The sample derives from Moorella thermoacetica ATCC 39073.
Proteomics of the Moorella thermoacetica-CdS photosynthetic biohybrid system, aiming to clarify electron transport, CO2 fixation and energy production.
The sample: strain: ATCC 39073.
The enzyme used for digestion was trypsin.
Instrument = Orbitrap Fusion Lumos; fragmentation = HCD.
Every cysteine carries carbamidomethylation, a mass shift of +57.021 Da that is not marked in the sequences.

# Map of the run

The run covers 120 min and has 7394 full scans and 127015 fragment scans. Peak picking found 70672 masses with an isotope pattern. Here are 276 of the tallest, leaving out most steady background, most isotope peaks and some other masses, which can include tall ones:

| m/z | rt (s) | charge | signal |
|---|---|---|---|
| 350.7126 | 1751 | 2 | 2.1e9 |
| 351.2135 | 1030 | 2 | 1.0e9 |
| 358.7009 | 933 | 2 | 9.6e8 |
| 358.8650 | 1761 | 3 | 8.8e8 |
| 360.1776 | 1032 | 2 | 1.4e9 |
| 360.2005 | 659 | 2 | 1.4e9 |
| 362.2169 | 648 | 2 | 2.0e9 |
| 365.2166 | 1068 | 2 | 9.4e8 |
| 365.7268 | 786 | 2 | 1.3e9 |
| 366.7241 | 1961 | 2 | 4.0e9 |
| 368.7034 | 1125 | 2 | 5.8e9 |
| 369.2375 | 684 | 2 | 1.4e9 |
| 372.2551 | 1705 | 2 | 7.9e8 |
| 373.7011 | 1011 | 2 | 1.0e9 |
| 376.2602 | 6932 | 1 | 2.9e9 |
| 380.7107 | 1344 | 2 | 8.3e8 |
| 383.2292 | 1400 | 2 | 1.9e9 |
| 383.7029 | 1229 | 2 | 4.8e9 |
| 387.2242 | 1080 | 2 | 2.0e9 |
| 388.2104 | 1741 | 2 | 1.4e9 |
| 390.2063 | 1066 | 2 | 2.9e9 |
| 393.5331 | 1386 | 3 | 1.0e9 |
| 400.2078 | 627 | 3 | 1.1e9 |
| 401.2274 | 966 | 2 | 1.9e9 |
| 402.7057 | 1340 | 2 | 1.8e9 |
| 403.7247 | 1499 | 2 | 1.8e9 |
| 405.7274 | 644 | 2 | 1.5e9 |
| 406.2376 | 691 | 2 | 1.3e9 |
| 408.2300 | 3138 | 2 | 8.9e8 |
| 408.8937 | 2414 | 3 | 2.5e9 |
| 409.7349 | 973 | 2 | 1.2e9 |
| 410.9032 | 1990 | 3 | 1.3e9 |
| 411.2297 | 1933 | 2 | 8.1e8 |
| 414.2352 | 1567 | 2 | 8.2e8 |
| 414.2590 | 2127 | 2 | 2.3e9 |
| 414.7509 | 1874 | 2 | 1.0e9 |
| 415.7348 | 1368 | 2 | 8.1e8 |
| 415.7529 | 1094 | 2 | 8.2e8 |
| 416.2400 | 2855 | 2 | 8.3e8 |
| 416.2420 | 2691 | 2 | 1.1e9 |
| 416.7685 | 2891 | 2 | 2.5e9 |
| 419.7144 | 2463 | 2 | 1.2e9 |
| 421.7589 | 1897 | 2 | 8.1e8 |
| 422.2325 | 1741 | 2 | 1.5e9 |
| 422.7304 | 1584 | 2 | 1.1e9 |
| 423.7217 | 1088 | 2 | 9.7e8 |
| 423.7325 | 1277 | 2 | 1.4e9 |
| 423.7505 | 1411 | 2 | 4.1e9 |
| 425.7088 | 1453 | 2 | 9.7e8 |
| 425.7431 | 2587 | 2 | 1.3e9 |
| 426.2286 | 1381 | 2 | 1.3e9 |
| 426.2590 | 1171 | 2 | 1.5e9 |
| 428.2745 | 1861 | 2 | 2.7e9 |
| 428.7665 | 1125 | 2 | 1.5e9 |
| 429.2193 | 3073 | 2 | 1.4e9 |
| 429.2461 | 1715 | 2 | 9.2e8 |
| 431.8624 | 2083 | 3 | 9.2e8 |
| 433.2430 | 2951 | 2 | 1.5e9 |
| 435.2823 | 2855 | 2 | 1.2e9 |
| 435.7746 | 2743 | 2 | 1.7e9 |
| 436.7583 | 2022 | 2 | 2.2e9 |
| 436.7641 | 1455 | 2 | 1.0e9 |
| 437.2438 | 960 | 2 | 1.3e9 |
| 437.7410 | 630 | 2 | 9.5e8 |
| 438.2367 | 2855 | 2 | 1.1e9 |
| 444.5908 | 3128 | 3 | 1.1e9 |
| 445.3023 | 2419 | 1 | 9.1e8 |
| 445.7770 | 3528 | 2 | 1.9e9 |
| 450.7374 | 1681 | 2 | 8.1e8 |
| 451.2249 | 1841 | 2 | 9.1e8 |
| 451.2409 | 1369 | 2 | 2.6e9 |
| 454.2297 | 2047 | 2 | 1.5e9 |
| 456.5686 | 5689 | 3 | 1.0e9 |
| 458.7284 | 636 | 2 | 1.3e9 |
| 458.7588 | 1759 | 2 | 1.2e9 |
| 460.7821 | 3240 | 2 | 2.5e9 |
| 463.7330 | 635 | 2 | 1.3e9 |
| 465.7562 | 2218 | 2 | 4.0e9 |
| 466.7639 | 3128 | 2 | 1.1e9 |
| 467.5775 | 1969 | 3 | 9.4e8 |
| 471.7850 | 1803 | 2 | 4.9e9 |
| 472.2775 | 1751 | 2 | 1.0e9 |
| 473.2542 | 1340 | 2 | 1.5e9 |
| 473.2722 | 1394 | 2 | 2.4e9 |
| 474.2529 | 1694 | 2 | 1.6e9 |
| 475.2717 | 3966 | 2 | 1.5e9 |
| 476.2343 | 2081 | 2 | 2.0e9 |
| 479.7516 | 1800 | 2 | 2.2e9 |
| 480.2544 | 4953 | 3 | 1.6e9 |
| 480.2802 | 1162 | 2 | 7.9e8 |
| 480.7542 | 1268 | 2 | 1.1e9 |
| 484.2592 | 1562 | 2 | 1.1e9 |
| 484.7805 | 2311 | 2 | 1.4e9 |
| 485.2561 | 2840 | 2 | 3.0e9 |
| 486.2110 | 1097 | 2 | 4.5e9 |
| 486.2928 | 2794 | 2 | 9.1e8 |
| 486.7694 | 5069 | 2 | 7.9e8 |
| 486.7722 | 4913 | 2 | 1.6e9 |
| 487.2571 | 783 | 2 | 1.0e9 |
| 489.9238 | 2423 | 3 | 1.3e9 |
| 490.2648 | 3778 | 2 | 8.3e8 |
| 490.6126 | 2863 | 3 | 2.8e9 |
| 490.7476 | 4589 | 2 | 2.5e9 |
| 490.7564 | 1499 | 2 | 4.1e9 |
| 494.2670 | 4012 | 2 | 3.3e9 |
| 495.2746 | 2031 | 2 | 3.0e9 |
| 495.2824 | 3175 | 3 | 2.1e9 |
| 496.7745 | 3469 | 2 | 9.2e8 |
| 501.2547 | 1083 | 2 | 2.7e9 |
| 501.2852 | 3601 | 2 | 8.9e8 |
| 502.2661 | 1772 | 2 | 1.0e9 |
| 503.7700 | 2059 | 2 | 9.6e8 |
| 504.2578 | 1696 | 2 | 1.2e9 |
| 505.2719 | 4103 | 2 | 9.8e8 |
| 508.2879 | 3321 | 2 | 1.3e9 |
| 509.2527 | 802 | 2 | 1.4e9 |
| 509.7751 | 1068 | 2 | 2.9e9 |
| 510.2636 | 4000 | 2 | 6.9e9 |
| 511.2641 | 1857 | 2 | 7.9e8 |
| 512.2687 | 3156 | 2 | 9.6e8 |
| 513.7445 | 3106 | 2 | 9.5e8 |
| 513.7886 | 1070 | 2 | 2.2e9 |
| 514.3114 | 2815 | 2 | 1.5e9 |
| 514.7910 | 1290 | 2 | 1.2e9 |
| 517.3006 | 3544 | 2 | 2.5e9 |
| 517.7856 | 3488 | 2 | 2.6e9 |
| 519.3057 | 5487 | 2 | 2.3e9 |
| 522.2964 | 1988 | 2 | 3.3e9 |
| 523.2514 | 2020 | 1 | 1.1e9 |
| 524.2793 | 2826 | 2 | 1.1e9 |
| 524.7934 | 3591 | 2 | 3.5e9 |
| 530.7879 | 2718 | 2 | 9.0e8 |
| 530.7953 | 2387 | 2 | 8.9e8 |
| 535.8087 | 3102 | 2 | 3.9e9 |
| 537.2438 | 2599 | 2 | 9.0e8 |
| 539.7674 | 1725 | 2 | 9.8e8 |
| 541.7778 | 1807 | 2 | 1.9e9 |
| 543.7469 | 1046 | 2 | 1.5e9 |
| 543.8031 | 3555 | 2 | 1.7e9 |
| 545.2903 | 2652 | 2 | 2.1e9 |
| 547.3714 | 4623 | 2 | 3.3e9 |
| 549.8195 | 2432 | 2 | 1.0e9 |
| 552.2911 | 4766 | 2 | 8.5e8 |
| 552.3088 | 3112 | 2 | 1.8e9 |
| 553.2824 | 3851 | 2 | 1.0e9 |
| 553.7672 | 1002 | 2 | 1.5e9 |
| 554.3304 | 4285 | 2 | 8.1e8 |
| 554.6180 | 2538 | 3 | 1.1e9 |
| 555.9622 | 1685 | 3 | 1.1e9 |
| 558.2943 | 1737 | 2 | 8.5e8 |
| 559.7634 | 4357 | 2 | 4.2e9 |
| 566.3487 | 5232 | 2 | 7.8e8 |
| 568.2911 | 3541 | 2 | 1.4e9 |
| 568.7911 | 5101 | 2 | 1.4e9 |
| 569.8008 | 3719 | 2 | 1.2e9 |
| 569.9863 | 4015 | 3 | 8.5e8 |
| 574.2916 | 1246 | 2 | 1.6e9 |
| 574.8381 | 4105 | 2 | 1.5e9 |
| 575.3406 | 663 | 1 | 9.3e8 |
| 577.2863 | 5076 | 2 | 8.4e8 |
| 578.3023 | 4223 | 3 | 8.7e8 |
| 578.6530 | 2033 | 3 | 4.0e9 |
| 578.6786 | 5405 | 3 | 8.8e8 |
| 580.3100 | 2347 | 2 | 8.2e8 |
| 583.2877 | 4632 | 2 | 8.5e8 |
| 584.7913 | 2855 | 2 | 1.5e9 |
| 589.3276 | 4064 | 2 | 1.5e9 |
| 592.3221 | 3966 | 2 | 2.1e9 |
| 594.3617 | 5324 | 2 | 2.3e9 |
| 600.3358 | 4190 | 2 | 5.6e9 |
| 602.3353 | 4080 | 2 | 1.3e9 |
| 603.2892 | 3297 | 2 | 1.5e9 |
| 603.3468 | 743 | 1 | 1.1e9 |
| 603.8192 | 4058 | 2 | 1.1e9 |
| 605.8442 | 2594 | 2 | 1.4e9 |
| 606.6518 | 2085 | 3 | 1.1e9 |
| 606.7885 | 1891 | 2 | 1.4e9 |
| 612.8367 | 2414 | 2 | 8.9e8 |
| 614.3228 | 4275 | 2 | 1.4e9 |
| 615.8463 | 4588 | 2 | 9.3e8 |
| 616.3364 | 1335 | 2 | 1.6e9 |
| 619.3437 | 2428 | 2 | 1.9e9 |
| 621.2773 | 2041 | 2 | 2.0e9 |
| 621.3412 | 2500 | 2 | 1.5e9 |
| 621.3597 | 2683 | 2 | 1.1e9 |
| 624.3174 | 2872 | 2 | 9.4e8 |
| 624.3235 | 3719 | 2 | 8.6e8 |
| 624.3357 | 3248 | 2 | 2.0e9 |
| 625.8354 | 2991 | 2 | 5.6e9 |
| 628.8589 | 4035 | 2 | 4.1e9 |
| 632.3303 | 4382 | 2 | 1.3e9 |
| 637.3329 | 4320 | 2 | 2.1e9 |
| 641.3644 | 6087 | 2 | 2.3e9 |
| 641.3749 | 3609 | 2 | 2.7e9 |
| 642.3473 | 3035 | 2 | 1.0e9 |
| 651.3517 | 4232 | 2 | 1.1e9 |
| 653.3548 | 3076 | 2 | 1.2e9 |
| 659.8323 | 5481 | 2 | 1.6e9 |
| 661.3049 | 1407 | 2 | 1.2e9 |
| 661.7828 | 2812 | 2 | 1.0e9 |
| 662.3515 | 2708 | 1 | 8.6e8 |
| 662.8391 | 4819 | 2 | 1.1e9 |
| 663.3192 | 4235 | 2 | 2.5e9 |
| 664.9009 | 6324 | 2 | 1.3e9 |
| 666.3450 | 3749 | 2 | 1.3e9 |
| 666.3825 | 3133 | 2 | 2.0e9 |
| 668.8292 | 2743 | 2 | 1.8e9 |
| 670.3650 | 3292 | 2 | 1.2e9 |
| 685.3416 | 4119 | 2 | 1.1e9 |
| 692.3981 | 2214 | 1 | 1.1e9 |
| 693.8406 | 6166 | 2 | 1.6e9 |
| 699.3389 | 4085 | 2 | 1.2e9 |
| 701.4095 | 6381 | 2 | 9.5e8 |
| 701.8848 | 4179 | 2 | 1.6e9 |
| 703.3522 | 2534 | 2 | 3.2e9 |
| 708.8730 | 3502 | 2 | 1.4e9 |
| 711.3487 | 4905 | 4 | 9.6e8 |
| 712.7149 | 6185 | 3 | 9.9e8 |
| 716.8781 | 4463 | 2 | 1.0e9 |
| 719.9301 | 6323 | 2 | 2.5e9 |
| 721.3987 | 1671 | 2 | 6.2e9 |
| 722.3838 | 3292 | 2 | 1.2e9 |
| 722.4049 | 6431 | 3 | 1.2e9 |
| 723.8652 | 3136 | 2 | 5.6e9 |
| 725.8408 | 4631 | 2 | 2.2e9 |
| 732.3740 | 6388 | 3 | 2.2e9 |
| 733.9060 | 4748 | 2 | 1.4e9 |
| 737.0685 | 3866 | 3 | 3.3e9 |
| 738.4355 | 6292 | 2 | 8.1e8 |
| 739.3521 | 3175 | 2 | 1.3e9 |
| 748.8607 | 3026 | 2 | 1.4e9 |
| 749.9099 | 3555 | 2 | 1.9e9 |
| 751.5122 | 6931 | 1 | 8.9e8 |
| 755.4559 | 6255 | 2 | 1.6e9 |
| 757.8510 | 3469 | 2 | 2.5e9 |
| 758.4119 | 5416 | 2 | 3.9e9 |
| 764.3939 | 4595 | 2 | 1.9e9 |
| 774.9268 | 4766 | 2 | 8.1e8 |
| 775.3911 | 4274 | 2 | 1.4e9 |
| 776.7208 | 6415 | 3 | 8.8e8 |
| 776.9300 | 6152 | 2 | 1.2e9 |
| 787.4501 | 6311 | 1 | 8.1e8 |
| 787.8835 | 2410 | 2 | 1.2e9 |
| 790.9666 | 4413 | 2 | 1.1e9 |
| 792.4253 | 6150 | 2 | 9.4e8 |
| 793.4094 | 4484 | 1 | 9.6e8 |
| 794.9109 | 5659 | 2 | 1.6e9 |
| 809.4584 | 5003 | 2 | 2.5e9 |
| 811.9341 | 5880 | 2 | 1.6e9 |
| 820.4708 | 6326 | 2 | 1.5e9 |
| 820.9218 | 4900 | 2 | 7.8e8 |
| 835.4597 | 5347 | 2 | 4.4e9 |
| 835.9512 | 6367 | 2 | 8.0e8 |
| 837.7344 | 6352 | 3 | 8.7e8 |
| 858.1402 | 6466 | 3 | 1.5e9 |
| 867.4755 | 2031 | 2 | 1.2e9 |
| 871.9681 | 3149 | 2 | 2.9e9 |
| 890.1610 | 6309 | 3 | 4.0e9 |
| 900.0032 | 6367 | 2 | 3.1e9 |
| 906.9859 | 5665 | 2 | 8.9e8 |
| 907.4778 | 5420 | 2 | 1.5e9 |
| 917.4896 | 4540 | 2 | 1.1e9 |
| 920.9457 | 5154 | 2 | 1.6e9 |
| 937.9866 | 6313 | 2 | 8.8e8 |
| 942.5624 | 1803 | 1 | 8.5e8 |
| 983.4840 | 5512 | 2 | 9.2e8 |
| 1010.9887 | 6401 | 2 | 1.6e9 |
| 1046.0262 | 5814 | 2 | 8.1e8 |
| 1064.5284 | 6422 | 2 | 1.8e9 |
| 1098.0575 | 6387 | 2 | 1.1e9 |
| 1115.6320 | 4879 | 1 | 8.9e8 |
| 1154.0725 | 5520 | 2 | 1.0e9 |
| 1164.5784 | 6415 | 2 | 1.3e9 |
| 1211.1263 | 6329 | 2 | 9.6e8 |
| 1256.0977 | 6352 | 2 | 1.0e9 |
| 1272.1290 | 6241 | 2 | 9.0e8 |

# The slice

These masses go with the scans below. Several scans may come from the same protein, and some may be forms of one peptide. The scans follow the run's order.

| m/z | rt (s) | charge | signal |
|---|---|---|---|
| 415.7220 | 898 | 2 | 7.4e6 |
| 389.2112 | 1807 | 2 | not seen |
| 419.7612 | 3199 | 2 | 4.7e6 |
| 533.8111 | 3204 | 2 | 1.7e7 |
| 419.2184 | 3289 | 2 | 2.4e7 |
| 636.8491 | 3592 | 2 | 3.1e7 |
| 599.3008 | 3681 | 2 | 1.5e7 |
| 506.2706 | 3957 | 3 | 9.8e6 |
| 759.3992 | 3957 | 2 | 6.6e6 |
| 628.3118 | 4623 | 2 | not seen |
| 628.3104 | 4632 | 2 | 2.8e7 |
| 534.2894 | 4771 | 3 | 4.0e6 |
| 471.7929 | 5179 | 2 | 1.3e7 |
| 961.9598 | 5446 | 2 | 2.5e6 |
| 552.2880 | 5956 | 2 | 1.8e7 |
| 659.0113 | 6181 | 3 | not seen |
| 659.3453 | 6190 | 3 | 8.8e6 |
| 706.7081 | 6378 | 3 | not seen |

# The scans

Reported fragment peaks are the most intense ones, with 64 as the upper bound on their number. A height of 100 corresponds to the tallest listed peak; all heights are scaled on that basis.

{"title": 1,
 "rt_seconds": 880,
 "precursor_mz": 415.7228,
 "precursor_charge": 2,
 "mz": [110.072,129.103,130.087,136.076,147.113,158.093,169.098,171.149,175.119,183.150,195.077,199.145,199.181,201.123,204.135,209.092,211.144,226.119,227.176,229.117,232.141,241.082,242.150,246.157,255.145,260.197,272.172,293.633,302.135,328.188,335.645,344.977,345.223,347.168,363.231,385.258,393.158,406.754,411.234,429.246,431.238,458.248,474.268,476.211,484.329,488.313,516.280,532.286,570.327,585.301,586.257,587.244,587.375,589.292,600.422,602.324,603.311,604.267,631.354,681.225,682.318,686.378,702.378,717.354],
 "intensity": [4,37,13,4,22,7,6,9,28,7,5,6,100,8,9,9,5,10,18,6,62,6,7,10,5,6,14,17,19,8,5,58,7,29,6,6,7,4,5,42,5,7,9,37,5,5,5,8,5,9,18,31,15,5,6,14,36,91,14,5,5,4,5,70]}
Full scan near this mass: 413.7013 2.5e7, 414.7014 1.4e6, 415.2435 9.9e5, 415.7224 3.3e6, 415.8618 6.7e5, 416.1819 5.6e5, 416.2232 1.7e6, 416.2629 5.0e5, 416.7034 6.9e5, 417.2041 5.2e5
Matched peaks: 175.119 is y1, 232.141 is y2, 347.168 is y3, 476.211 is y4, 604.267 is y5, 717.354 is y6, 227.176 is b2, 158.093 is y1-NH3, 586.257 is y5-H2O, 587.244 is y5-NH3, 293.633 is y5-H2O++, 199.181 is a2, 242.150 is internal LQ
Putative IDs:
- ILQEDGR, 95%

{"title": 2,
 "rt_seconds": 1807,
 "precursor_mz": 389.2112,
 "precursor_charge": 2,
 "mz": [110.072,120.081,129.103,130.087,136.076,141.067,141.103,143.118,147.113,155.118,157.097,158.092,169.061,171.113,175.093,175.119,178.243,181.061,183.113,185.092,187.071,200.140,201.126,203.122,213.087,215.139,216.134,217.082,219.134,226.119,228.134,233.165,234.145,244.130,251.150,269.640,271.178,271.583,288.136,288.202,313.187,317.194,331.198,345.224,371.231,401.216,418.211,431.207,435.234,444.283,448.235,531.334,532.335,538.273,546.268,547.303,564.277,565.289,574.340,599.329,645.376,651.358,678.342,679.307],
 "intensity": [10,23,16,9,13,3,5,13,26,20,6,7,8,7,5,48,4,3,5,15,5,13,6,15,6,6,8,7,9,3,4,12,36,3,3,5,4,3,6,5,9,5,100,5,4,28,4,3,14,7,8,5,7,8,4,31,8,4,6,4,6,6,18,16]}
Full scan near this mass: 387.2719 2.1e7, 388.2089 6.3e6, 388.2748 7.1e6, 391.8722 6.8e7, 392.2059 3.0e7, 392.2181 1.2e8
Matched peaks: 147.113 is y1, 234.145 is y2, 331.198 is y3, 444.283 is y4, 187.071 is b2, 129.103 is y1-H2O, 130.087 is y1-NH3, 216.134 is y2-H2O, 313.187 is y3-H2O, 169.061 is b2-H2O, 120.081 is F immonium
Putative IDs:
- EGFIPSK, 85%

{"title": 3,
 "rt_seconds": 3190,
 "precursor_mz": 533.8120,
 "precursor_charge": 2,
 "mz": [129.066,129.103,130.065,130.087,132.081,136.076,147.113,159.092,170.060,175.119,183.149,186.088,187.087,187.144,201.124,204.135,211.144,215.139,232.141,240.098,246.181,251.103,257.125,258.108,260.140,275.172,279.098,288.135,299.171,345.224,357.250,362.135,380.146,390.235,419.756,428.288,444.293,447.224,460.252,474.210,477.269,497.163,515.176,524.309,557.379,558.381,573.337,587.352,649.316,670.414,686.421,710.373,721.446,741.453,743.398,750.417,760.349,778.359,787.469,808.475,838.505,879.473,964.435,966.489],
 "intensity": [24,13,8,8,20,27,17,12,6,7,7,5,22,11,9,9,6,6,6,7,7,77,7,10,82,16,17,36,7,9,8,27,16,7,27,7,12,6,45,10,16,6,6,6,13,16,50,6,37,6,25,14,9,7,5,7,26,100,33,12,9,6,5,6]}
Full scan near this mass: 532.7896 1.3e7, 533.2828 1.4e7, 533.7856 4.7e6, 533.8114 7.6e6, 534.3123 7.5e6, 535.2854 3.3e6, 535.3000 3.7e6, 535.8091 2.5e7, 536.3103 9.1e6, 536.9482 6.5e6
Matched peaks: 147.113 is y1, 428.288 is y4, 670.414 is y6, 741.453 is y7, 838.505 is y8, 419.756 is y8++, 129.103 is y1-H2O, 130.087 is y1-NH3, 201.124 is a2
Putative IDs:
- EVPAELPALK, 90%
Probably mixed in: DYTLLGQAGK/2 at m/z 533.28, with 204.135 is y2, 275.172 is y3, 279.098 is b2, 380.146 is b3, 460.252 is y5, 573.337 is y6, 686.421 is y7, 787.469 is y8

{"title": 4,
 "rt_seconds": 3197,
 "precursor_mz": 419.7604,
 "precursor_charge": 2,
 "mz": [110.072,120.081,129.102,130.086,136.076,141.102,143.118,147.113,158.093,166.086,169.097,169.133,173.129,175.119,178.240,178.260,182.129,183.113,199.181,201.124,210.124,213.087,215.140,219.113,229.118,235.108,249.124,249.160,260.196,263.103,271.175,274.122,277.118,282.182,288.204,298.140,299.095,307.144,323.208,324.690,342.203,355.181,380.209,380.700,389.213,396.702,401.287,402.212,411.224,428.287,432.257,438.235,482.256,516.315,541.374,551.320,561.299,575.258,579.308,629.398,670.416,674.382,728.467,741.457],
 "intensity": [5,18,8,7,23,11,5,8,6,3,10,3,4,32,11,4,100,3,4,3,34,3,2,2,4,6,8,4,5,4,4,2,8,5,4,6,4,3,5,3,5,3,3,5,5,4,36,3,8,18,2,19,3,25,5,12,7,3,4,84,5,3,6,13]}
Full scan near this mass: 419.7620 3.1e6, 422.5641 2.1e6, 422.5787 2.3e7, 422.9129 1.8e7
Relative to scan 3, the neutral mass is about 228.10 Da lighter. Shared peaks include scan 3's y1, y4, y6 and y7.
Matched peaks: 147.113 is y1, 260.196 is y2, 428.287 is y4, 541.374 is y5, 670.416 is y6, 741.457 is y7, 169.097 is b2, 298.140 is b3, 411.224 is b4, 579.308 is b6, 129.102 is y1-H2O, 130.086 is y1-NH3, 561.299 is b6-H2O, 674.382 is b7-H2O, 141.102 is a2, 551.320 is a6
Putative IDs:
- PAELPALK, 90%

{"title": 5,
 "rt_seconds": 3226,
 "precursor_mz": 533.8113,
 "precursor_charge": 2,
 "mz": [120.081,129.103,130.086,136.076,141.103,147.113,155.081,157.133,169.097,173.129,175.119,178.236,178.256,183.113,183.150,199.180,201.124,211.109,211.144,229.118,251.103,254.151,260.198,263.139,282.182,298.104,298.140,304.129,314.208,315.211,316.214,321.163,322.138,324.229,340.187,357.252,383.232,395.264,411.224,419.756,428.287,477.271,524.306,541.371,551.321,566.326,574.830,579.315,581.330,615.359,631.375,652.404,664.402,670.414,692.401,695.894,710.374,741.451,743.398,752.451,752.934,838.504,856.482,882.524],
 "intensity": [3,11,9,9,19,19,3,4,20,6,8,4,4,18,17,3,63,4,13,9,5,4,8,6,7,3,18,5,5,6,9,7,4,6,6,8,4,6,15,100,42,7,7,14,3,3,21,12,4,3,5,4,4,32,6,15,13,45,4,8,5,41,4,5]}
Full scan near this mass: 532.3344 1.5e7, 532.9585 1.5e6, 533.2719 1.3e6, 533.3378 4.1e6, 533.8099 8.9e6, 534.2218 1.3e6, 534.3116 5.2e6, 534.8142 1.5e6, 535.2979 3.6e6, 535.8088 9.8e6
Same precursor as scan 3. The peaks in common include scan 3's y1, y4, y6, y7, y8 and y8++.
Matched peaks: 147.113 is y1, 260.198 is y2, 428.287 is y4, 541.371 is y5, 670.414 is y6, 741.451 is y7, 838.504 is y8, 419.756 is y8++, 229.118 is b2, 129.103 is y1-H2O, 130.086 is y1-NH3, 314.208 is y3-NH3, 652.404 is y6-H2O, 211.109 is b2-H2O, 201.124 is a2, 141.103 is internal PA-CO, 169.097 is internal PA, 183.150 is internal LP-CO, 211.144 is internal LP, 282.182 is internal LPA, 298.140 is internal PAE, 340.187 is internal ELP, 395.264 is internal LPAL, 411.224 is internal PAEL, 579.315 is internal PAELPA
Putative IDs:
- EVPAELPALK, 99%

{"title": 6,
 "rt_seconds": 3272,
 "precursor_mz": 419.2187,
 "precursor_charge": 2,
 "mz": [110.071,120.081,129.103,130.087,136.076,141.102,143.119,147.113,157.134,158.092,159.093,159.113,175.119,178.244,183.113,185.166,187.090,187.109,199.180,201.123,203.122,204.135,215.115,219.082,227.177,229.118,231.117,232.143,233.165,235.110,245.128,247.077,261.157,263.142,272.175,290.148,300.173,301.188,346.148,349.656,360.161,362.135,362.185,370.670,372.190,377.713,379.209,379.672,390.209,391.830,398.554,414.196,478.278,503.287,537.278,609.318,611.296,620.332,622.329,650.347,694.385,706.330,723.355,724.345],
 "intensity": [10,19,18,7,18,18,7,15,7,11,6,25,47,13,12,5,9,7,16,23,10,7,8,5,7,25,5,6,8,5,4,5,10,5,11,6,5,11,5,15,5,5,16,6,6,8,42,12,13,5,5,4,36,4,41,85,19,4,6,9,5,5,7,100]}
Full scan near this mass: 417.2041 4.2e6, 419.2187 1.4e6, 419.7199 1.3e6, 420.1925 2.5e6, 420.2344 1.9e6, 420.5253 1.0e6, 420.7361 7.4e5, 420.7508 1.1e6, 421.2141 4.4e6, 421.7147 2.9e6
Matched peaks: 175.119 is y1, 232.143 is y2, 379.209 is y3, 478.278 is y4, 609.318 is y5, 724.345 is y6, 229.118 is b2, 360.161 is b3, 158.092 is y1-NH3, 215.115 is y2-NH3, 362.185 is y3-NH3, 706.330 is y6-H2O, 201.123 is a2, 203.122 is internal MV-CO, 219.082 is internal DM-CO, 231.117 is internal MV, 247.077 is internal DM, 120.081 is F immonium
Putative IDs:
- IDMVFGR, 99%

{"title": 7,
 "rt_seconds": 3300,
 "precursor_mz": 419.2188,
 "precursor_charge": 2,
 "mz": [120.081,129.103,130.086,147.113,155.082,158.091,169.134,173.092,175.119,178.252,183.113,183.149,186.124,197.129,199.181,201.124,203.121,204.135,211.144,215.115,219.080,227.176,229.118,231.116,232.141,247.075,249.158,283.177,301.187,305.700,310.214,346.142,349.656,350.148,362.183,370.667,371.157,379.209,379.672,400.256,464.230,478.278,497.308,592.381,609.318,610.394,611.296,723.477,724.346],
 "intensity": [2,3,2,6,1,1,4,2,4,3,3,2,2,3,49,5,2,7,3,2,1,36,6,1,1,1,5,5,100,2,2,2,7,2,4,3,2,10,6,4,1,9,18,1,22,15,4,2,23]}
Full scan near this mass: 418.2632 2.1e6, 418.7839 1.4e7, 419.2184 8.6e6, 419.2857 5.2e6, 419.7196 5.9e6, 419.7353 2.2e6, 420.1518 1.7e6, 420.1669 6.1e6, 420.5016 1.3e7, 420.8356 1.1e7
Same precursor as scan 6 and at about the same time. Shared peaks include scan 6's b2, y1, y2, y3, y4, y5 and y6.
Matched peaks: 175.119 is y1, 232.141 is y2, 379.209 is y3, 478.278 is y4, 609.318 is y5, 724.346 is y6, 229.118 is b2, 158.091 is y1-NH3, 215.115 is y2-NH3, 362.183 is y3-NH3, 201.124 is a2, 346.142 is internal DMV, 120.081 is F immonium
Putative IDs:
- IDMVFGR, 99%
Probably mixed in: LLLPVPGK/2 at m/z 418.78, with 147.113 is y1, 204.135 is y2, 227.176 is b2, 301.187 is y3, 400.256 is y4, 497.308 is y5, 610.394 is y6, 723.477 is y7

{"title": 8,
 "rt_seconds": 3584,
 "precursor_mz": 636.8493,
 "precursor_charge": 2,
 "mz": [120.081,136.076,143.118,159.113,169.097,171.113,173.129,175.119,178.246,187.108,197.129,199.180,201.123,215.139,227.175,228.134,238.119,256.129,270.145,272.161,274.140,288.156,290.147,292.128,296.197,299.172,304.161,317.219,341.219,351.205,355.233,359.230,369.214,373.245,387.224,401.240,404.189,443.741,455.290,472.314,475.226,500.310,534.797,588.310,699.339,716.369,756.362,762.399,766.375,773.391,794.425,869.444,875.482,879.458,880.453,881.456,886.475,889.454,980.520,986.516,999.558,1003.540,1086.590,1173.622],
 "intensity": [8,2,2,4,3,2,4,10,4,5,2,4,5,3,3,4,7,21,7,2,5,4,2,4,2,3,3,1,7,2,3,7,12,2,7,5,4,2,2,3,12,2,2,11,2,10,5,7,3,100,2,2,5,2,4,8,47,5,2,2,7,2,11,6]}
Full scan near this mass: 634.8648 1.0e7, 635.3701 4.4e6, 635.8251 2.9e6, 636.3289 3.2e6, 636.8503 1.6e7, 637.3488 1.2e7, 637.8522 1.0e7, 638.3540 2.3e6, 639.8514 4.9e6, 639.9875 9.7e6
Matched peaks: 175.119 is y1, 290.147 is y2, 404.189 is y3, 475.226 is y4, 588.310 is y5, 716.369 is y6, 773.391 is y7, 886.475 is y8, 443.741 is y8++, 999.558 is y9, 1086.590 is y10, 1173.622 is y11, 187.108 is b2, 274.140 is b3, 387.224 is b4, 500.310 is b5, 699.339 is y6-NH3, 756.362 is y7-NH3, 869.444 is y8-NH3, 534.797 is y10-H2O++, 169.097 is b2-H2O, 256.129 is b3-H2O, 369.214 is b4-H2O, 159.113 is a2, 359.230 is a4, 472.314 is a5, 143.118 is internal IG-CO, 171.113 is internal IG, 173.129 is internal SL-CO, 199.180 is internal LI-CO, 201.123 is internal SL, 227.175 is internal LI, 270.145 is internal SSL-H2O, 288.156 is internal SSL, 299.172 is internal IGQ, 401.240 is internal SSLI
Putative IDs:
- VSSLIGQIANDR, 99%

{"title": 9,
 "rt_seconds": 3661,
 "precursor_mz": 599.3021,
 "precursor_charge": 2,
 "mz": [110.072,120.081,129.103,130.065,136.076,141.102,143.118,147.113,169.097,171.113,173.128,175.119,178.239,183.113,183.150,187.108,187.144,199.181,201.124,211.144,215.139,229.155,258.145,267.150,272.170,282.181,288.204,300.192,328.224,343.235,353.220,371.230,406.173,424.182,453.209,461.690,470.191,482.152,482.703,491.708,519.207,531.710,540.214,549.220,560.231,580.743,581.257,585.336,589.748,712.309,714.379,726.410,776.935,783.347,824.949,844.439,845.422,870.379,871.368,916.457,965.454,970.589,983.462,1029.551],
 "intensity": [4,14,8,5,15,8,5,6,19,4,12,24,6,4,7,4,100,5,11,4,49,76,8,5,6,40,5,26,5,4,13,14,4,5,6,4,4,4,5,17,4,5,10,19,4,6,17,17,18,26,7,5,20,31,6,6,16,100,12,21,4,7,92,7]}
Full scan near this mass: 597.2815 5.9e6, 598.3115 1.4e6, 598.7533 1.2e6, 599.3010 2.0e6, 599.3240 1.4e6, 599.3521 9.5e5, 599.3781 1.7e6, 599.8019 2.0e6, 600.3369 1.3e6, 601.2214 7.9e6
Matched peaks: 175.119 is y1, 453.209 is y3, 712.309 is y5, 783.347 is y6, 870.379 is y7, 983.462 is y8, 215.139 is b2, 328.224 is b3, 965.454 is y8-H2O, 187.144 is a2, 173.128 is internal LS-CO, 183.113 is internal LS-H2O, 201.124 is internal LS, 136.076 is Y immonium
Putative IDs:
- TLLSAMQYDR, 99%

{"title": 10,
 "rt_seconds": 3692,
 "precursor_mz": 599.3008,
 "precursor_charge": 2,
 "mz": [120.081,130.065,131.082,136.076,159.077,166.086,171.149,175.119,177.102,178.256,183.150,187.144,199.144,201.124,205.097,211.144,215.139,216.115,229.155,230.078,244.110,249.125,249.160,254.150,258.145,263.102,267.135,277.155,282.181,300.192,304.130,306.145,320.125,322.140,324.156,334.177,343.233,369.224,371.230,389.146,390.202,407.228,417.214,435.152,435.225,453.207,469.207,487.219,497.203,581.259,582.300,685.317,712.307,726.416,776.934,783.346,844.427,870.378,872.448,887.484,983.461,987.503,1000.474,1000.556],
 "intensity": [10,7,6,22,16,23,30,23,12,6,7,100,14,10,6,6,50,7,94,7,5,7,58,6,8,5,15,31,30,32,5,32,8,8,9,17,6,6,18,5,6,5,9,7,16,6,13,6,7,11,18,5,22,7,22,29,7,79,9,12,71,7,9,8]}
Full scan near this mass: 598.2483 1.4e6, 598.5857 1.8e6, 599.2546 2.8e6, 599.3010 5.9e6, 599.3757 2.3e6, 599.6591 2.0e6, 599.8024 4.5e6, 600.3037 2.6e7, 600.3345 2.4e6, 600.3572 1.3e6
Same precursor as scan 9. The peaks in common include scan 9's b2, y1, y3, y5, y6, y7 and y8.
Matched peaks: 175.119 is y1, 453.207 is y3, 712.307 is y5, 783.346 is y6, 870.378 is y7, 983.461 is y8, 215.139 is b2, 187.144 is a2, 136.076 is Y immonium
Putative IDs:
- TLLSAMQYDR, 99%

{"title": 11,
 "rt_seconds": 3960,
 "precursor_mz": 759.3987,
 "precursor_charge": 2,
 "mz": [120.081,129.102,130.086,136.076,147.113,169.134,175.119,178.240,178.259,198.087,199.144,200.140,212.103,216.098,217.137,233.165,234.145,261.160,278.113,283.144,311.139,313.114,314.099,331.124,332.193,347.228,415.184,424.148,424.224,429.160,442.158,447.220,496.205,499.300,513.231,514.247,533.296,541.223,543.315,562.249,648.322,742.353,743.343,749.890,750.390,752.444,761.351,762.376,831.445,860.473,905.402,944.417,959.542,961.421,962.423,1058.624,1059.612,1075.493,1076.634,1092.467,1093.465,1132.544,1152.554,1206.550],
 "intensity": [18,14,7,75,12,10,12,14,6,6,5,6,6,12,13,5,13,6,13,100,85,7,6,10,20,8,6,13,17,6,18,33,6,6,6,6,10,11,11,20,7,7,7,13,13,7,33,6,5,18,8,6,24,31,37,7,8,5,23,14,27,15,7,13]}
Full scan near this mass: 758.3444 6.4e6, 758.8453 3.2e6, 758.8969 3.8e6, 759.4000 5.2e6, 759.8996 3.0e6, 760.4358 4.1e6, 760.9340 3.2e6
Matched peaks: 147.113 is y1, 752.444 is y7, 1076.634 is y10, 278.113 is b3, 129.102 is y1-H2O, 130.086 is y1-NH3, 1059.612 is y10-NH3, 749.890 is precursor-H2O++, 750.390 is precursor-NH3++, 136.076 is Y immonium
Putative IDs:
- GGYYPNLANLGHLK with an M+1 precursor, 70%

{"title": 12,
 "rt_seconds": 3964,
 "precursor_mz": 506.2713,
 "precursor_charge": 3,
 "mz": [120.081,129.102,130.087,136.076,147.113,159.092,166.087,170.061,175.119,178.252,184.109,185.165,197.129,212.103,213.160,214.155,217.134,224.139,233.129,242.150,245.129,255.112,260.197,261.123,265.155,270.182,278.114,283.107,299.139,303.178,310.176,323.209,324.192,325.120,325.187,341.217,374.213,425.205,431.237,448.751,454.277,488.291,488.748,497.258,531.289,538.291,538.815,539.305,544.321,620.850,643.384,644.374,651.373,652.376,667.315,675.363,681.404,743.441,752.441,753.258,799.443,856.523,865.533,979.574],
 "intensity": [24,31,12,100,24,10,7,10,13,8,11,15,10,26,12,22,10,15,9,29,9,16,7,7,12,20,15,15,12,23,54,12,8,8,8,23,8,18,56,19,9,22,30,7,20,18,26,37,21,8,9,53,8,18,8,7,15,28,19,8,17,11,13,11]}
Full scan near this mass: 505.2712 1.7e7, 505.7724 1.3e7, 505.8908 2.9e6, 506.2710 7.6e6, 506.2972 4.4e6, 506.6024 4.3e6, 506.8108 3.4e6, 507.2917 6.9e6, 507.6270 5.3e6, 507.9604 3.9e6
Matched peaks: 147.113 is y1, 260.197 is y2, 454.277 is y4, 681.404 is y6, 752.441 is y7, 865.533 is y8, 979.574 is y9, 538.815 is y10++, 278.114 is b3, 129.102 is y1-H2O, 130.087 is y1-NH3, 325.187 is internal PNL, 136.076 is Y immonium
Putative IDs:
- GGYYPNLANLGHLK, 99%
Probably mixed in: GVLVILDQR/2 at m/z 506.81, with 175.119 is y1, 270.182 is b3, 303.178 is y2, 531.289 is y4, 644.374 is y5, 743.441 is y6, 856.523 is y7

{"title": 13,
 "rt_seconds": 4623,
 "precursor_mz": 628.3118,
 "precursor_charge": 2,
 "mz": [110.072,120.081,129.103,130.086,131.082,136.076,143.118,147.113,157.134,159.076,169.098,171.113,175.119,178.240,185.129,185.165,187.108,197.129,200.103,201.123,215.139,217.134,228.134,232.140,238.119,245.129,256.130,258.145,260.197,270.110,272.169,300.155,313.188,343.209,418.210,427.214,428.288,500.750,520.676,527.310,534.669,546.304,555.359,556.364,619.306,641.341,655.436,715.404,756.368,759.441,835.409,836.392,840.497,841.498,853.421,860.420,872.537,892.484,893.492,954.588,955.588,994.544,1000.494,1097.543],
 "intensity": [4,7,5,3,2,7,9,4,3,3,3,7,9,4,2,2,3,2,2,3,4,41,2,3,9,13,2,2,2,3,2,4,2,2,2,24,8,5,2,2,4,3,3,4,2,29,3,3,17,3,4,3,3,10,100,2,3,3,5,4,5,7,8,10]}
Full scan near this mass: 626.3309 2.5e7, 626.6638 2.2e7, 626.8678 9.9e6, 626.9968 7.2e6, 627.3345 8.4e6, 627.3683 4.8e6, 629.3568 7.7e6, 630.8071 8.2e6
Matched peaks: 175.119 is y1, 641.341 is y5, 756.368 is y6, 853.421 is y7, 427.214 is y7++, 1000.494 is y8, 500.750 is y8++, 1097.543 is y9, 159.076 is b2, 256.130 is b3, 835.409 is y7-H2O, 836.392 is y7-NH3, 418.210 is y7-H2O++, 238.119 is b3-H2O, 131.082 is a2, 228.134 is a3, 619.306 is precursor-H2O++, 217.134 is internal PF-CO, 245.129 is internal PF, 270.110 is internal PDG, 120.081 is F immonium, 136.076 is Y immonium
Putative IDs:
- GTPFPDGYVFR, 99%
Probably mixed in: GLELGEVVIAPR/2 at m/z 626.87, with 171.113 is b2, 300.155 is b3, 343.209 is y3, 555.359 is y5, 840.497 is y8

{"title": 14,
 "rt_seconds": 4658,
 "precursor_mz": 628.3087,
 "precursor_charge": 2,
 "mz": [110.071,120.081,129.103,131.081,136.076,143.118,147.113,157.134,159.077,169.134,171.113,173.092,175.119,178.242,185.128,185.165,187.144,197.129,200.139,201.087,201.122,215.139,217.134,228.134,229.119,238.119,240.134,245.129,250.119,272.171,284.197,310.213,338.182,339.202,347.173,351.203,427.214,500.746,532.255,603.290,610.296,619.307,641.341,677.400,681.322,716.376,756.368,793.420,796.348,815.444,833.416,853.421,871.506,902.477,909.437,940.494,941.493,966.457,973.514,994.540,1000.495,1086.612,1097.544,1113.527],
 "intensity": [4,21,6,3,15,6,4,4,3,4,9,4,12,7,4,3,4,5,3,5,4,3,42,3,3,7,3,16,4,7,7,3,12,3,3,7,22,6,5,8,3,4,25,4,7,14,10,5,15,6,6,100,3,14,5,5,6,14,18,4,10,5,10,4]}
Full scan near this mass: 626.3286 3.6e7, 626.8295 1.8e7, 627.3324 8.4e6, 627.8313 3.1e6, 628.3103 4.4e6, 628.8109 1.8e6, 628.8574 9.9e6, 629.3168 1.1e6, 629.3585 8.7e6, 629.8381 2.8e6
The same precursor as scan 13. The peaks in common include scan 13's y1, y5, y6, y7, y7++, y8, y8++ and y9.
Matched peaks: 175.119 is y1, 641.341 is y5, 756.368 is y6, 853.421 is y7, 427.214 is y7++, 1000.495 is y8, 500.746 is y8++, 1097.544 is y9, 159.077 is b2, 238.119 is b3-H2O, 131.081 is a2, 228.134 is a3, 619.307 is precursor-H2O++, 217.134 is internal PF-CO, 245.129 is internal PF, 120.081 is F immonium, 136.076 is Y immonium
Putative IDs:
- GTPFPDGYVFR, 99%
Probably mixed in: VAIASVLAMEPR/2 at m/z 628.86, with 171.113 is b2, 272.171 is y2, 284.197 is b3, 532.255 is y4, 603.290 is y5, 716.376 is y6, 815.444 is y7, 902.477 is y8, 973.514 is y9

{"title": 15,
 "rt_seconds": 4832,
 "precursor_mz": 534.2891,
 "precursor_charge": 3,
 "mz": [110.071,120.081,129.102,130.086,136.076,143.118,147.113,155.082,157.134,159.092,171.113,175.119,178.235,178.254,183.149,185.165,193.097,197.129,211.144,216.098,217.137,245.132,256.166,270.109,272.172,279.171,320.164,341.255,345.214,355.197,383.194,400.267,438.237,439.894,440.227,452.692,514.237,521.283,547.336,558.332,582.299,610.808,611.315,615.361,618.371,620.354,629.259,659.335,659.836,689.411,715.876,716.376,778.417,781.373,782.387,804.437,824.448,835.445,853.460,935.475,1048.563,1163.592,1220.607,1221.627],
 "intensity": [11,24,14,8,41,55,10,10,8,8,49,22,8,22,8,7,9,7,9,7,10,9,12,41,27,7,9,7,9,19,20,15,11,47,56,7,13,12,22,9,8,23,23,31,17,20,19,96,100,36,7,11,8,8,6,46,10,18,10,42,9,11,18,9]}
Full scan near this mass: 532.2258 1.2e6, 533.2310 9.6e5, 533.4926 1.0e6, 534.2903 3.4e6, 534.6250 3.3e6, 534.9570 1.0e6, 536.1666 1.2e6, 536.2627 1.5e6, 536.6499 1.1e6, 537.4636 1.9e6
Matched peaks: 175.119 is y1, 272.172 is y2, 400.267 is y3, 547.336 is y4, 618.371 is y5, 689.411 is y6, 804.437 is y7, 935.475 is y8, 1048.563 is y9, 1163.592 is y10, 582.299 is y10++, 1220.607 is y11, 610.808 is y11++, 659.335 is y12++, 439.894 is y12+++, 715.876 is y13++, 171.113 is b2, 143.118 is a2, 155.082 is internal PG, 183.149 is internal IP-CO, 211.144 is internal IP, 217.137 is internal LM-CO, 245.132 is internal LM, 270.109 is internal PGD, 383.194 is internal IPGD, 514.237 is internal PGDLM, 629.259 is internal PGDLMD, 120.081 is F immonium, 440.227 is y12+++ iso1, 659.836 is y12++ iso1, 716.376 is y13++ iso1
Putative IDs:
- AVIPGDLMDAAFKPR, 99%

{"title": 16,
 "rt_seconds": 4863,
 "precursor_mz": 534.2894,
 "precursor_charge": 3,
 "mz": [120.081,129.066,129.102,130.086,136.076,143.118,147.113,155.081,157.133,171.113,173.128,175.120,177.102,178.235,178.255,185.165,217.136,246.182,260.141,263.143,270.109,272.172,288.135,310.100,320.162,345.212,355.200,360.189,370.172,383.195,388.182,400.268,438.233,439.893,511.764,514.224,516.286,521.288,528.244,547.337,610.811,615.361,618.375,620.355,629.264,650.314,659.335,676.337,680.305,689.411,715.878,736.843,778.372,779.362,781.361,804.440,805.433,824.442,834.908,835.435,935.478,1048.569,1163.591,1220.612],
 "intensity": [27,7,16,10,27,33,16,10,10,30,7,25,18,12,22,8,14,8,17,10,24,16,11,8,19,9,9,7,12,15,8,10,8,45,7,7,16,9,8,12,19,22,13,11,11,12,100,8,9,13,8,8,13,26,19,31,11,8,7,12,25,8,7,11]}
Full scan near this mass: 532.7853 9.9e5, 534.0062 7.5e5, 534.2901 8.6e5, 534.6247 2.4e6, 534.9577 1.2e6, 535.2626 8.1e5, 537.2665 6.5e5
The same precursor as scan 15. Recurring here: scan 15's y8, y9, y10, y11, y11++, y12++, y12+++ and y13++.
Matched peaks: 175.120 is y1, 272.172 is y2, 400.268 is y3, 547.337 is y4, 618.375 is y5, 689.411 is y6, 345.212 is y6++, 804.440 is y7, 935.478 is y8, 1048.569 is y9, 1163.591 is y10, 1220.612 is y11, 610.811 is y11++, 659.335 is y12++, 439.893 is y12+++, 715.878 is y13++, 171.113 is b2, 143.118 is a2, 270.109 is internal PGD, 383.195 is internal IPGD, 629.264 is internal PGDLMD, 120.081 is F immonium
Putative IDs:
- AVIPGDLMDAAFKPR, 99%

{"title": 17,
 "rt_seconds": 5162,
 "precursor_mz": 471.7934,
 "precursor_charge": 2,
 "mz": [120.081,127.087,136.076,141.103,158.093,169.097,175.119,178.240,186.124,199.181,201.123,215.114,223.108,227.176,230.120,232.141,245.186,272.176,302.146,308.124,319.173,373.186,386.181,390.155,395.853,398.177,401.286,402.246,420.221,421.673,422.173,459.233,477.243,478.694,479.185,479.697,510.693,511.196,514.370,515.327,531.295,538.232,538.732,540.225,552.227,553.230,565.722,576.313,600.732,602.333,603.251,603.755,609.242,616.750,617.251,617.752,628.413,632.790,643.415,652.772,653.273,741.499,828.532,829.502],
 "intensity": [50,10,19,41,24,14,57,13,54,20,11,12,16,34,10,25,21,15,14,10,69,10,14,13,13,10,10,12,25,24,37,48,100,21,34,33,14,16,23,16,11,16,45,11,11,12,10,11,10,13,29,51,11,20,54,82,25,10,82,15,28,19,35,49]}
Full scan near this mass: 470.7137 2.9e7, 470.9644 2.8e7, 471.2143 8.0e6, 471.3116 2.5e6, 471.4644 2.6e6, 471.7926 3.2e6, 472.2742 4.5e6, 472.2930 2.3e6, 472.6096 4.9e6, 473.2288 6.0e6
Matched peaks: 175.119 is y1, 401.286 is y3, 514.370 is y4, 643.415 is y5, 829.502 is y6, 158.093 is y1-NH3, 272.176 is a2
Putative IDs:
- IWEIILR, 99%

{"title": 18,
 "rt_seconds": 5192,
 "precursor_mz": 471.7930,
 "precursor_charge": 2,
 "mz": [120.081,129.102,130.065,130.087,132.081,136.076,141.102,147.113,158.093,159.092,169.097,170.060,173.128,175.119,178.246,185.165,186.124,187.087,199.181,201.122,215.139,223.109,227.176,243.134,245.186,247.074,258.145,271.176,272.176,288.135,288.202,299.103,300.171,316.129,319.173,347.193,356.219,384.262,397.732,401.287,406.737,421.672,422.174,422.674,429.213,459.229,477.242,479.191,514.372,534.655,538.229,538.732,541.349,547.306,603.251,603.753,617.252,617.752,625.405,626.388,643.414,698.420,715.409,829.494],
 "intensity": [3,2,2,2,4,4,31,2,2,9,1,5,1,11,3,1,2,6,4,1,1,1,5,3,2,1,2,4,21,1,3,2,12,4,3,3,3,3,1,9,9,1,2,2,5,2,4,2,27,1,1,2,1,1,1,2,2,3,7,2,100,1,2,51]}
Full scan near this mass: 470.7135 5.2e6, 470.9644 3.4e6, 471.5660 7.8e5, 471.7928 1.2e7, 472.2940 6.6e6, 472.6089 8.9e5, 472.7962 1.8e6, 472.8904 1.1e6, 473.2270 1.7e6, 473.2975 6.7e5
The same precursor as scan 17 and at about the same time. Recurring here: scan 17's y1, y3, y4, y5 and y6.
Matched peaks: 175.119 is y1, 288.202 is y2, 401.287 is y3, 514.372 is y4, 643.414 is y5, 829.494 is y6, 300.171 is b2, 429.213 is b3, 158.093 is y1-NH3, 271.176 is y2-NH3, 384.262 is y3-NH3, 625.405 is y5-H2O, 626.388 is y5-NH3, 406.737 is y6-NH3++, 272.176 is a2, 199.181 is internal II-CO, 215.139 is internal EI-CO, 227.176 is internal II, 243.134 is internal EI, 288.135 is internal WE-CO, 316.129 is internal WE, 356.219 is internal EII, 159.092 is W immonium
Putative IDs:
- IWEIILR, 99%

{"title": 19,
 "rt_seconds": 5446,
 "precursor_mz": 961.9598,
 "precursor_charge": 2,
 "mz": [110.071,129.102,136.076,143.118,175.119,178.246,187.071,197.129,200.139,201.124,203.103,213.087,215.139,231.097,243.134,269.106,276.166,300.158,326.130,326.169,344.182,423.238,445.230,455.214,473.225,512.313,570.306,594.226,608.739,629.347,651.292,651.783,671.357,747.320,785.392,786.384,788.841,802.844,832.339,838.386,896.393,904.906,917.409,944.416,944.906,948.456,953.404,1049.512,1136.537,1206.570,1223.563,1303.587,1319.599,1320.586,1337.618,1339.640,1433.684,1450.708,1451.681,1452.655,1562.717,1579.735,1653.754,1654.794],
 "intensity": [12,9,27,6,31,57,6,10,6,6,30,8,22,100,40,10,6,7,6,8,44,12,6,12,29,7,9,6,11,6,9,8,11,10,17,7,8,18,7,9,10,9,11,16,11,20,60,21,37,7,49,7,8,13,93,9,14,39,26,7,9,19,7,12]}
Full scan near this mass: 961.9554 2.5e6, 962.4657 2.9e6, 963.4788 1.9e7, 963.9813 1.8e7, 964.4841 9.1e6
Matched peaks: 175.119 is y1, 276.166 is y2, 423.238 is y3, 570.306 is y4, 671.357 is y5, 785.392 is y6, 948.456 is y7, 1049.512 is y8, 1136.537 is y9, 1223.563 is y10, 1337.618 is y11, 1450.708 is y12, 1579.735 is y13, 231.097 is b2, 344.182 is b3, 473.225 is b4, 1319.599 is y11-H2O, 1320.586 is y11-NH3, 1433.684 is y12-NH3, 1562.717 is y13-NH3, 213.087 is b2-H2O, 326.169 is b3-H2O, 455.214 is b4-H2O, 203.103 is a2, 445.230 is a4, 215.139 is internal EL-CO, 243.134 is internal EL, 136.076 is Y immonium
Putative IDs:
- TELEINSSTYNTFFTR, 99%

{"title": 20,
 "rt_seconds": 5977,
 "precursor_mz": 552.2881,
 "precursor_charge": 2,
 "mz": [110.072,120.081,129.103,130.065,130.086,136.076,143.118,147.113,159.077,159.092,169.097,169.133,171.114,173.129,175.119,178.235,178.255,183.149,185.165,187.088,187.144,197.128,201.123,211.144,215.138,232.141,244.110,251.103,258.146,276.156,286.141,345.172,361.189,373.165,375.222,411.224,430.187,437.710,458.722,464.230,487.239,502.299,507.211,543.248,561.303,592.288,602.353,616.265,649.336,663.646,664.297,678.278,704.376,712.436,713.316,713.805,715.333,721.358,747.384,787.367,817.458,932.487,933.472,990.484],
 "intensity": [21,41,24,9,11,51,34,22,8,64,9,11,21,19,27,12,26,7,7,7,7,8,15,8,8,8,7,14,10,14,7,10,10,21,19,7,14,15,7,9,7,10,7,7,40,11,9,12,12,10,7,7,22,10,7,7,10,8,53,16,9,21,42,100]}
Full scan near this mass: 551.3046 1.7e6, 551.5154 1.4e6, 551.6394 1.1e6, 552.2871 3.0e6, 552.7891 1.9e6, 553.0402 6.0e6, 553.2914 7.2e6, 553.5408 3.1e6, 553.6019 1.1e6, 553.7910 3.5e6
Matched peaks: 147.113 is y1, 276.156 is y2, 375.222 is y3, 561.303 is y4, 747.384 is y5, 933.472 is y6, 990.484 is y7, 171.114 is b2, 129.103 is y1-H2O, 130.086 is y1-NH3, 258.146 is y2-H2O, 458.722 is y6-NH3++, 487.239 is y7-NH3++, 143.118 is a2, 244.110 is internal GW, 345.172 is internal WW-CO, 373.165 is internal WW, 430.187 is internal GWW, 616.265 is internal GWWW, 159.092 is W immonium
Putative IDs:
- IGWWWVEK, 99%

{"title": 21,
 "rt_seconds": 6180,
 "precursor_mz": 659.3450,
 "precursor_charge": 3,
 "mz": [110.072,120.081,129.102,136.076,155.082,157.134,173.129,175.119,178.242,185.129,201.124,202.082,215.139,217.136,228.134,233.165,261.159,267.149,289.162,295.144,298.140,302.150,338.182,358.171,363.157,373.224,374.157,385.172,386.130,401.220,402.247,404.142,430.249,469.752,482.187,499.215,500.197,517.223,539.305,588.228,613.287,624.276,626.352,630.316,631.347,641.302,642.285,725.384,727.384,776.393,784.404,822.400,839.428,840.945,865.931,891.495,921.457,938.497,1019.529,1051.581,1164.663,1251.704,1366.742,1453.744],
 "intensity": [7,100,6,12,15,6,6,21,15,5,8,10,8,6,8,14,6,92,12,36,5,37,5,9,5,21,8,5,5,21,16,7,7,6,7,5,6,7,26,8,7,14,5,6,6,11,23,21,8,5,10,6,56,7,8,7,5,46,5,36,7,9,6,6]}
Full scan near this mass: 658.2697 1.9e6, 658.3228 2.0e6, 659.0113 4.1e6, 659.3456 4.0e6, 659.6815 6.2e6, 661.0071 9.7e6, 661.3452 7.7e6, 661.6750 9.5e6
Matched peaks: 175.119 is y1, 289.162 is y2, 402.247 is y3, 539.305 is y4, 725.384 is y5, 839.428 is y6, 938.497 is y7, 469.752 is y7++, 1051.581 is y8, 1164.663 is y9, 1251.704 is y10, 626.352 is y10++, 1453.744 is y12, 727.384 is y12++, 784.404 is y13++, 840.945 is y14++, 295.144 is b2, 822.400 is y6-NH3, 1019.529 is b9-H2O, 267.149 is a2, 173.129 is internal SL-CO, 201.124 is internal SL, 202.082 is internal NS, 228.134 is internal IN, 233.165 is internal FI-CO, 261.159 is internal FI, 404.142 is internal NSDS, 110.072 is H immonium, 120.081 is F immonium
Putative IDs:
- FFINSDSLLVNWHLNR with an M+1 precursor, 99%

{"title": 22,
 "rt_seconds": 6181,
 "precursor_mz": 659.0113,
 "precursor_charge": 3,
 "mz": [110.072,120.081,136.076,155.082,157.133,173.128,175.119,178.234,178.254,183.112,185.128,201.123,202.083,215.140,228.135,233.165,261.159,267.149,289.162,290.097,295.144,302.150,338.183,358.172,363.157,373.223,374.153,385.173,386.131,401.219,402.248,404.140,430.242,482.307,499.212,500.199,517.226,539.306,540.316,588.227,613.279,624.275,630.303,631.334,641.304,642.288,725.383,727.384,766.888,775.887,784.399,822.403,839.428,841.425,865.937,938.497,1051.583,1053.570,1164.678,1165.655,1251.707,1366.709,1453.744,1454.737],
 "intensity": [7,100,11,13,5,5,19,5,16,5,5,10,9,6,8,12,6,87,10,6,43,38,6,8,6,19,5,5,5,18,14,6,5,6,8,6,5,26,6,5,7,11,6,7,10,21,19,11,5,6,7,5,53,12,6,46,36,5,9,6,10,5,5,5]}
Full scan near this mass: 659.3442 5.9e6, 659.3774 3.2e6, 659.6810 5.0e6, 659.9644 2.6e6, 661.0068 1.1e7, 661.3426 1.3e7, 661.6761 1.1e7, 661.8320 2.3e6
Matched peaks: 175.119 is y1, 289.162 is y2, 402.248 is y3, 539.306 is y4, 725.383 is y5, 839.428 is y6, 938.497 is y7, 1051.583 is y8, 1164.678 is y9, 1251.707 is y10, 1366.709 is y11, 1453.744 is y12, 727.384 is y12++, 784.399 is y13++, 295.144 is b2, 822.403 is y6-NH3, 775.887 is y13-NH3++, 267.149 is a2, 173.128 is internal SL-CO, 183.112 is internal SL-H2O, 201.123 is internal SL, 202.083 is internal NS, 228.135 is internal IN, 233.165 is internal FI-CO, 261.159 is internal FI, 290.097 is internal SDS, 404.140 is internal NSDS, 110.072 is H immonium, 120.081 is F immonium, 1454.737 is y12 iso1
Putative IDs:
- FFINSDSLLVNWHLNR, 99%

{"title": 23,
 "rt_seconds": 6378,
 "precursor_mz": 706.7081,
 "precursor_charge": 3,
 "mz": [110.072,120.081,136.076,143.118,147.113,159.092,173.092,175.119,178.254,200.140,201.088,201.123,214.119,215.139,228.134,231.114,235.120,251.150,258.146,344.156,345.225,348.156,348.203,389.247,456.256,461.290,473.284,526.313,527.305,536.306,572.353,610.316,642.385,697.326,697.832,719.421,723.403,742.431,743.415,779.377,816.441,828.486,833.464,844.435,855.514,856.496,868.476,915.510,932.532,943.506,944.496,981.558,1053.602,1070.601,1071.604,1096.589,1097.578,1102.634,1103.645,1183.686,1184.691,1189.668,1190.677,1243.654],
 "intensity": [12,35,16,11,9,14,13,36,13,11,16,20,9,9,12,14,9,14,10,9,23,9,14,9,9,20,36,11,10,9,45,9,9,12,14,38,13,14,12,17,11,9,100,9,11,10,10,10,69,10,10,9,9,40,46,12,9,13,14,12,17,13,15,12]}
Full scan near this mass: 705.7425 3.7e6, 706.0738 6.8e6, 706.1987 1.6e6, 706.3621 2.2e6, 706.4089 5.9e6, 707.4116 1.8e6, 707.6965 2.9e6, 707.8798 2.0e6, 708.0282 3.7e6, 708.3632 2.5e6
Matched peaks: 175.119 is y1, 389.247 is y3, 526.313 is y4, 868.476 is y7, 981.558 is y8, 1096.589 is y9, 1243.654 is y10, 201.088 is b2, 348.156 is b3, 173.092 is a2, 110.072 is H immonium, 120.081 is F immonium, 159.092 is W immonium
Putative IDs:
- AEFLNIWFDLNN[+0.9840]IHTLR with an M+1 precursor, 15%
- AEFLNIWFDLN[+0.9840]NIHTLR with an M+1 precursor, 10%

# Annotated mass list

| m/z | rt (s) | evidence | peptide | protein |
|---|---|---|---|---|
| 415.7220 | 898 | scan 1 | ILQEDGR | CRISPR-associated protein CXXC-CXXC domain-containing protein (Q2RHQ6) |
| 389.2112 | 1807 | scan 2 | EGFIPSK | CRISPR-associated protein CXXC-CXXC domain-containing protein (Q2RHQ6) |
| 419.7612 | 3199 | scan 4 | PAELPALK | CRISPR-associated protein CXXC-CXXC domain-containing protein (Q2RHQ6) |
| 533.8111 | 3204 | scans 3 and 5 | EVPAELPALK | CRISPR-associated protein CXXC-CXXC domain-containing protein (Q2RHQ6) |
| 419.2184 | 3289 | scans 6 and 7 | IDMVFGR | CRISPR-associated protein CXXC-CXXC domain-containing protein (Q2RHQ6) |
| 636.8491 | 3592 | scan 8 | VSSLIGQIANDR | CRISPR-associated protein CXXC-CXXC domain-containing protein (Q2RHQ6) |
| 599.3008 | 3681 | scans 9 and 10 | TLLSAMQYDR | CRISPR-associated protein CXXC-CXXC domain-containing protein (Q2RHQ6) |
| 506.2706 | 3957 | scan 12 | GGYYPNLANLGHLK | CRISPR-associated protein CXXC-CXXC domain-containing protein (Q2RHQ6) |
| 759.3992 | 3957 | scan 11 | GGYYPNLANLGHLK with an M+1 precursor (uncertain) | CRISPR-associated protein CXXC-CXXC domain-containing protein (Q2RHQ6), if the peptide is right |
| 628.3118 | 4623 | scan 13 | GTPFPDGYVFR | CRISPR-associated protein CXXC-CXXC domain-containing protein (Q2RHQ6) |
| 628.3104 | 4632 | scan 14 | GTPFPDGYVFR | CRISPR-associated protein CXXC-CXXC domain-containing protein (Q2RHQ6) |
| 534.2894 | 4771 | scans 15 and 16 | AVIPGDLMDAAFKPR | CRISPR-associated protein CXXC-CXXC domain-containing protein (Q2RHQ6) |
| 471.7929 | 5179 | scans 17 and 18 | IWEIILR | CRISPR-associated protein CXXC-CXXC domain-containing protein (Q2RHQ6) |
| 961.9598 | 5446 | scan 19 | TELEINSSTYNTFFTR | CRISPR-associated protein CXXC-CXXC domain-containing protein (Q2RHQ6) |
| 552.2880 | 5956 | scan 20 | IGWWWVEK | CRISPR-associated protein CXXC-CXXC domain-containing protein (Q2RHQ6) |
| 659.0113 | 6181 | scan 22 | FFINSDSLLVNWHLNR | CRISPR-associated protein CXXC-CXXC domain-containing protein (Q2RHQ6) |
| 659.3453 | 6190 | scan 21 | FFINSDSLLVNWHLNR with an M+1 precursor | CRISPR-associated protein CXXC-CXXC domain-containing protein (Q2RHQ6) |
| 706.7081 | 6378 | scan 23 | AEFLNIWFDLNN[+0.9840]IHTLR with an M+1 precursor (only a guess) | CRISPR-associated protein CXXC-CXXC domain-containing protein (Q2RHQ6), if the peptide is right |

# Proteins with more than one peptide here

- Scans 1, 2, 3, 4, 5, 6, 7, 8, 9, 10, 12, 13, 14, 15, 16, 17, 18, 19, 20, 21 and 22: 14 peptides of CRISPR-associated protein CXXC-CXXC domain-containing protein (Moth_1732, Q2RHQ6). These scans cover residues 40-82, 84-91, 95-101, 116-122, 128-141, 174-189, 232-247, 260-269 and 311-329 of its 492 residues. Scans 11 and 23 may belong here too.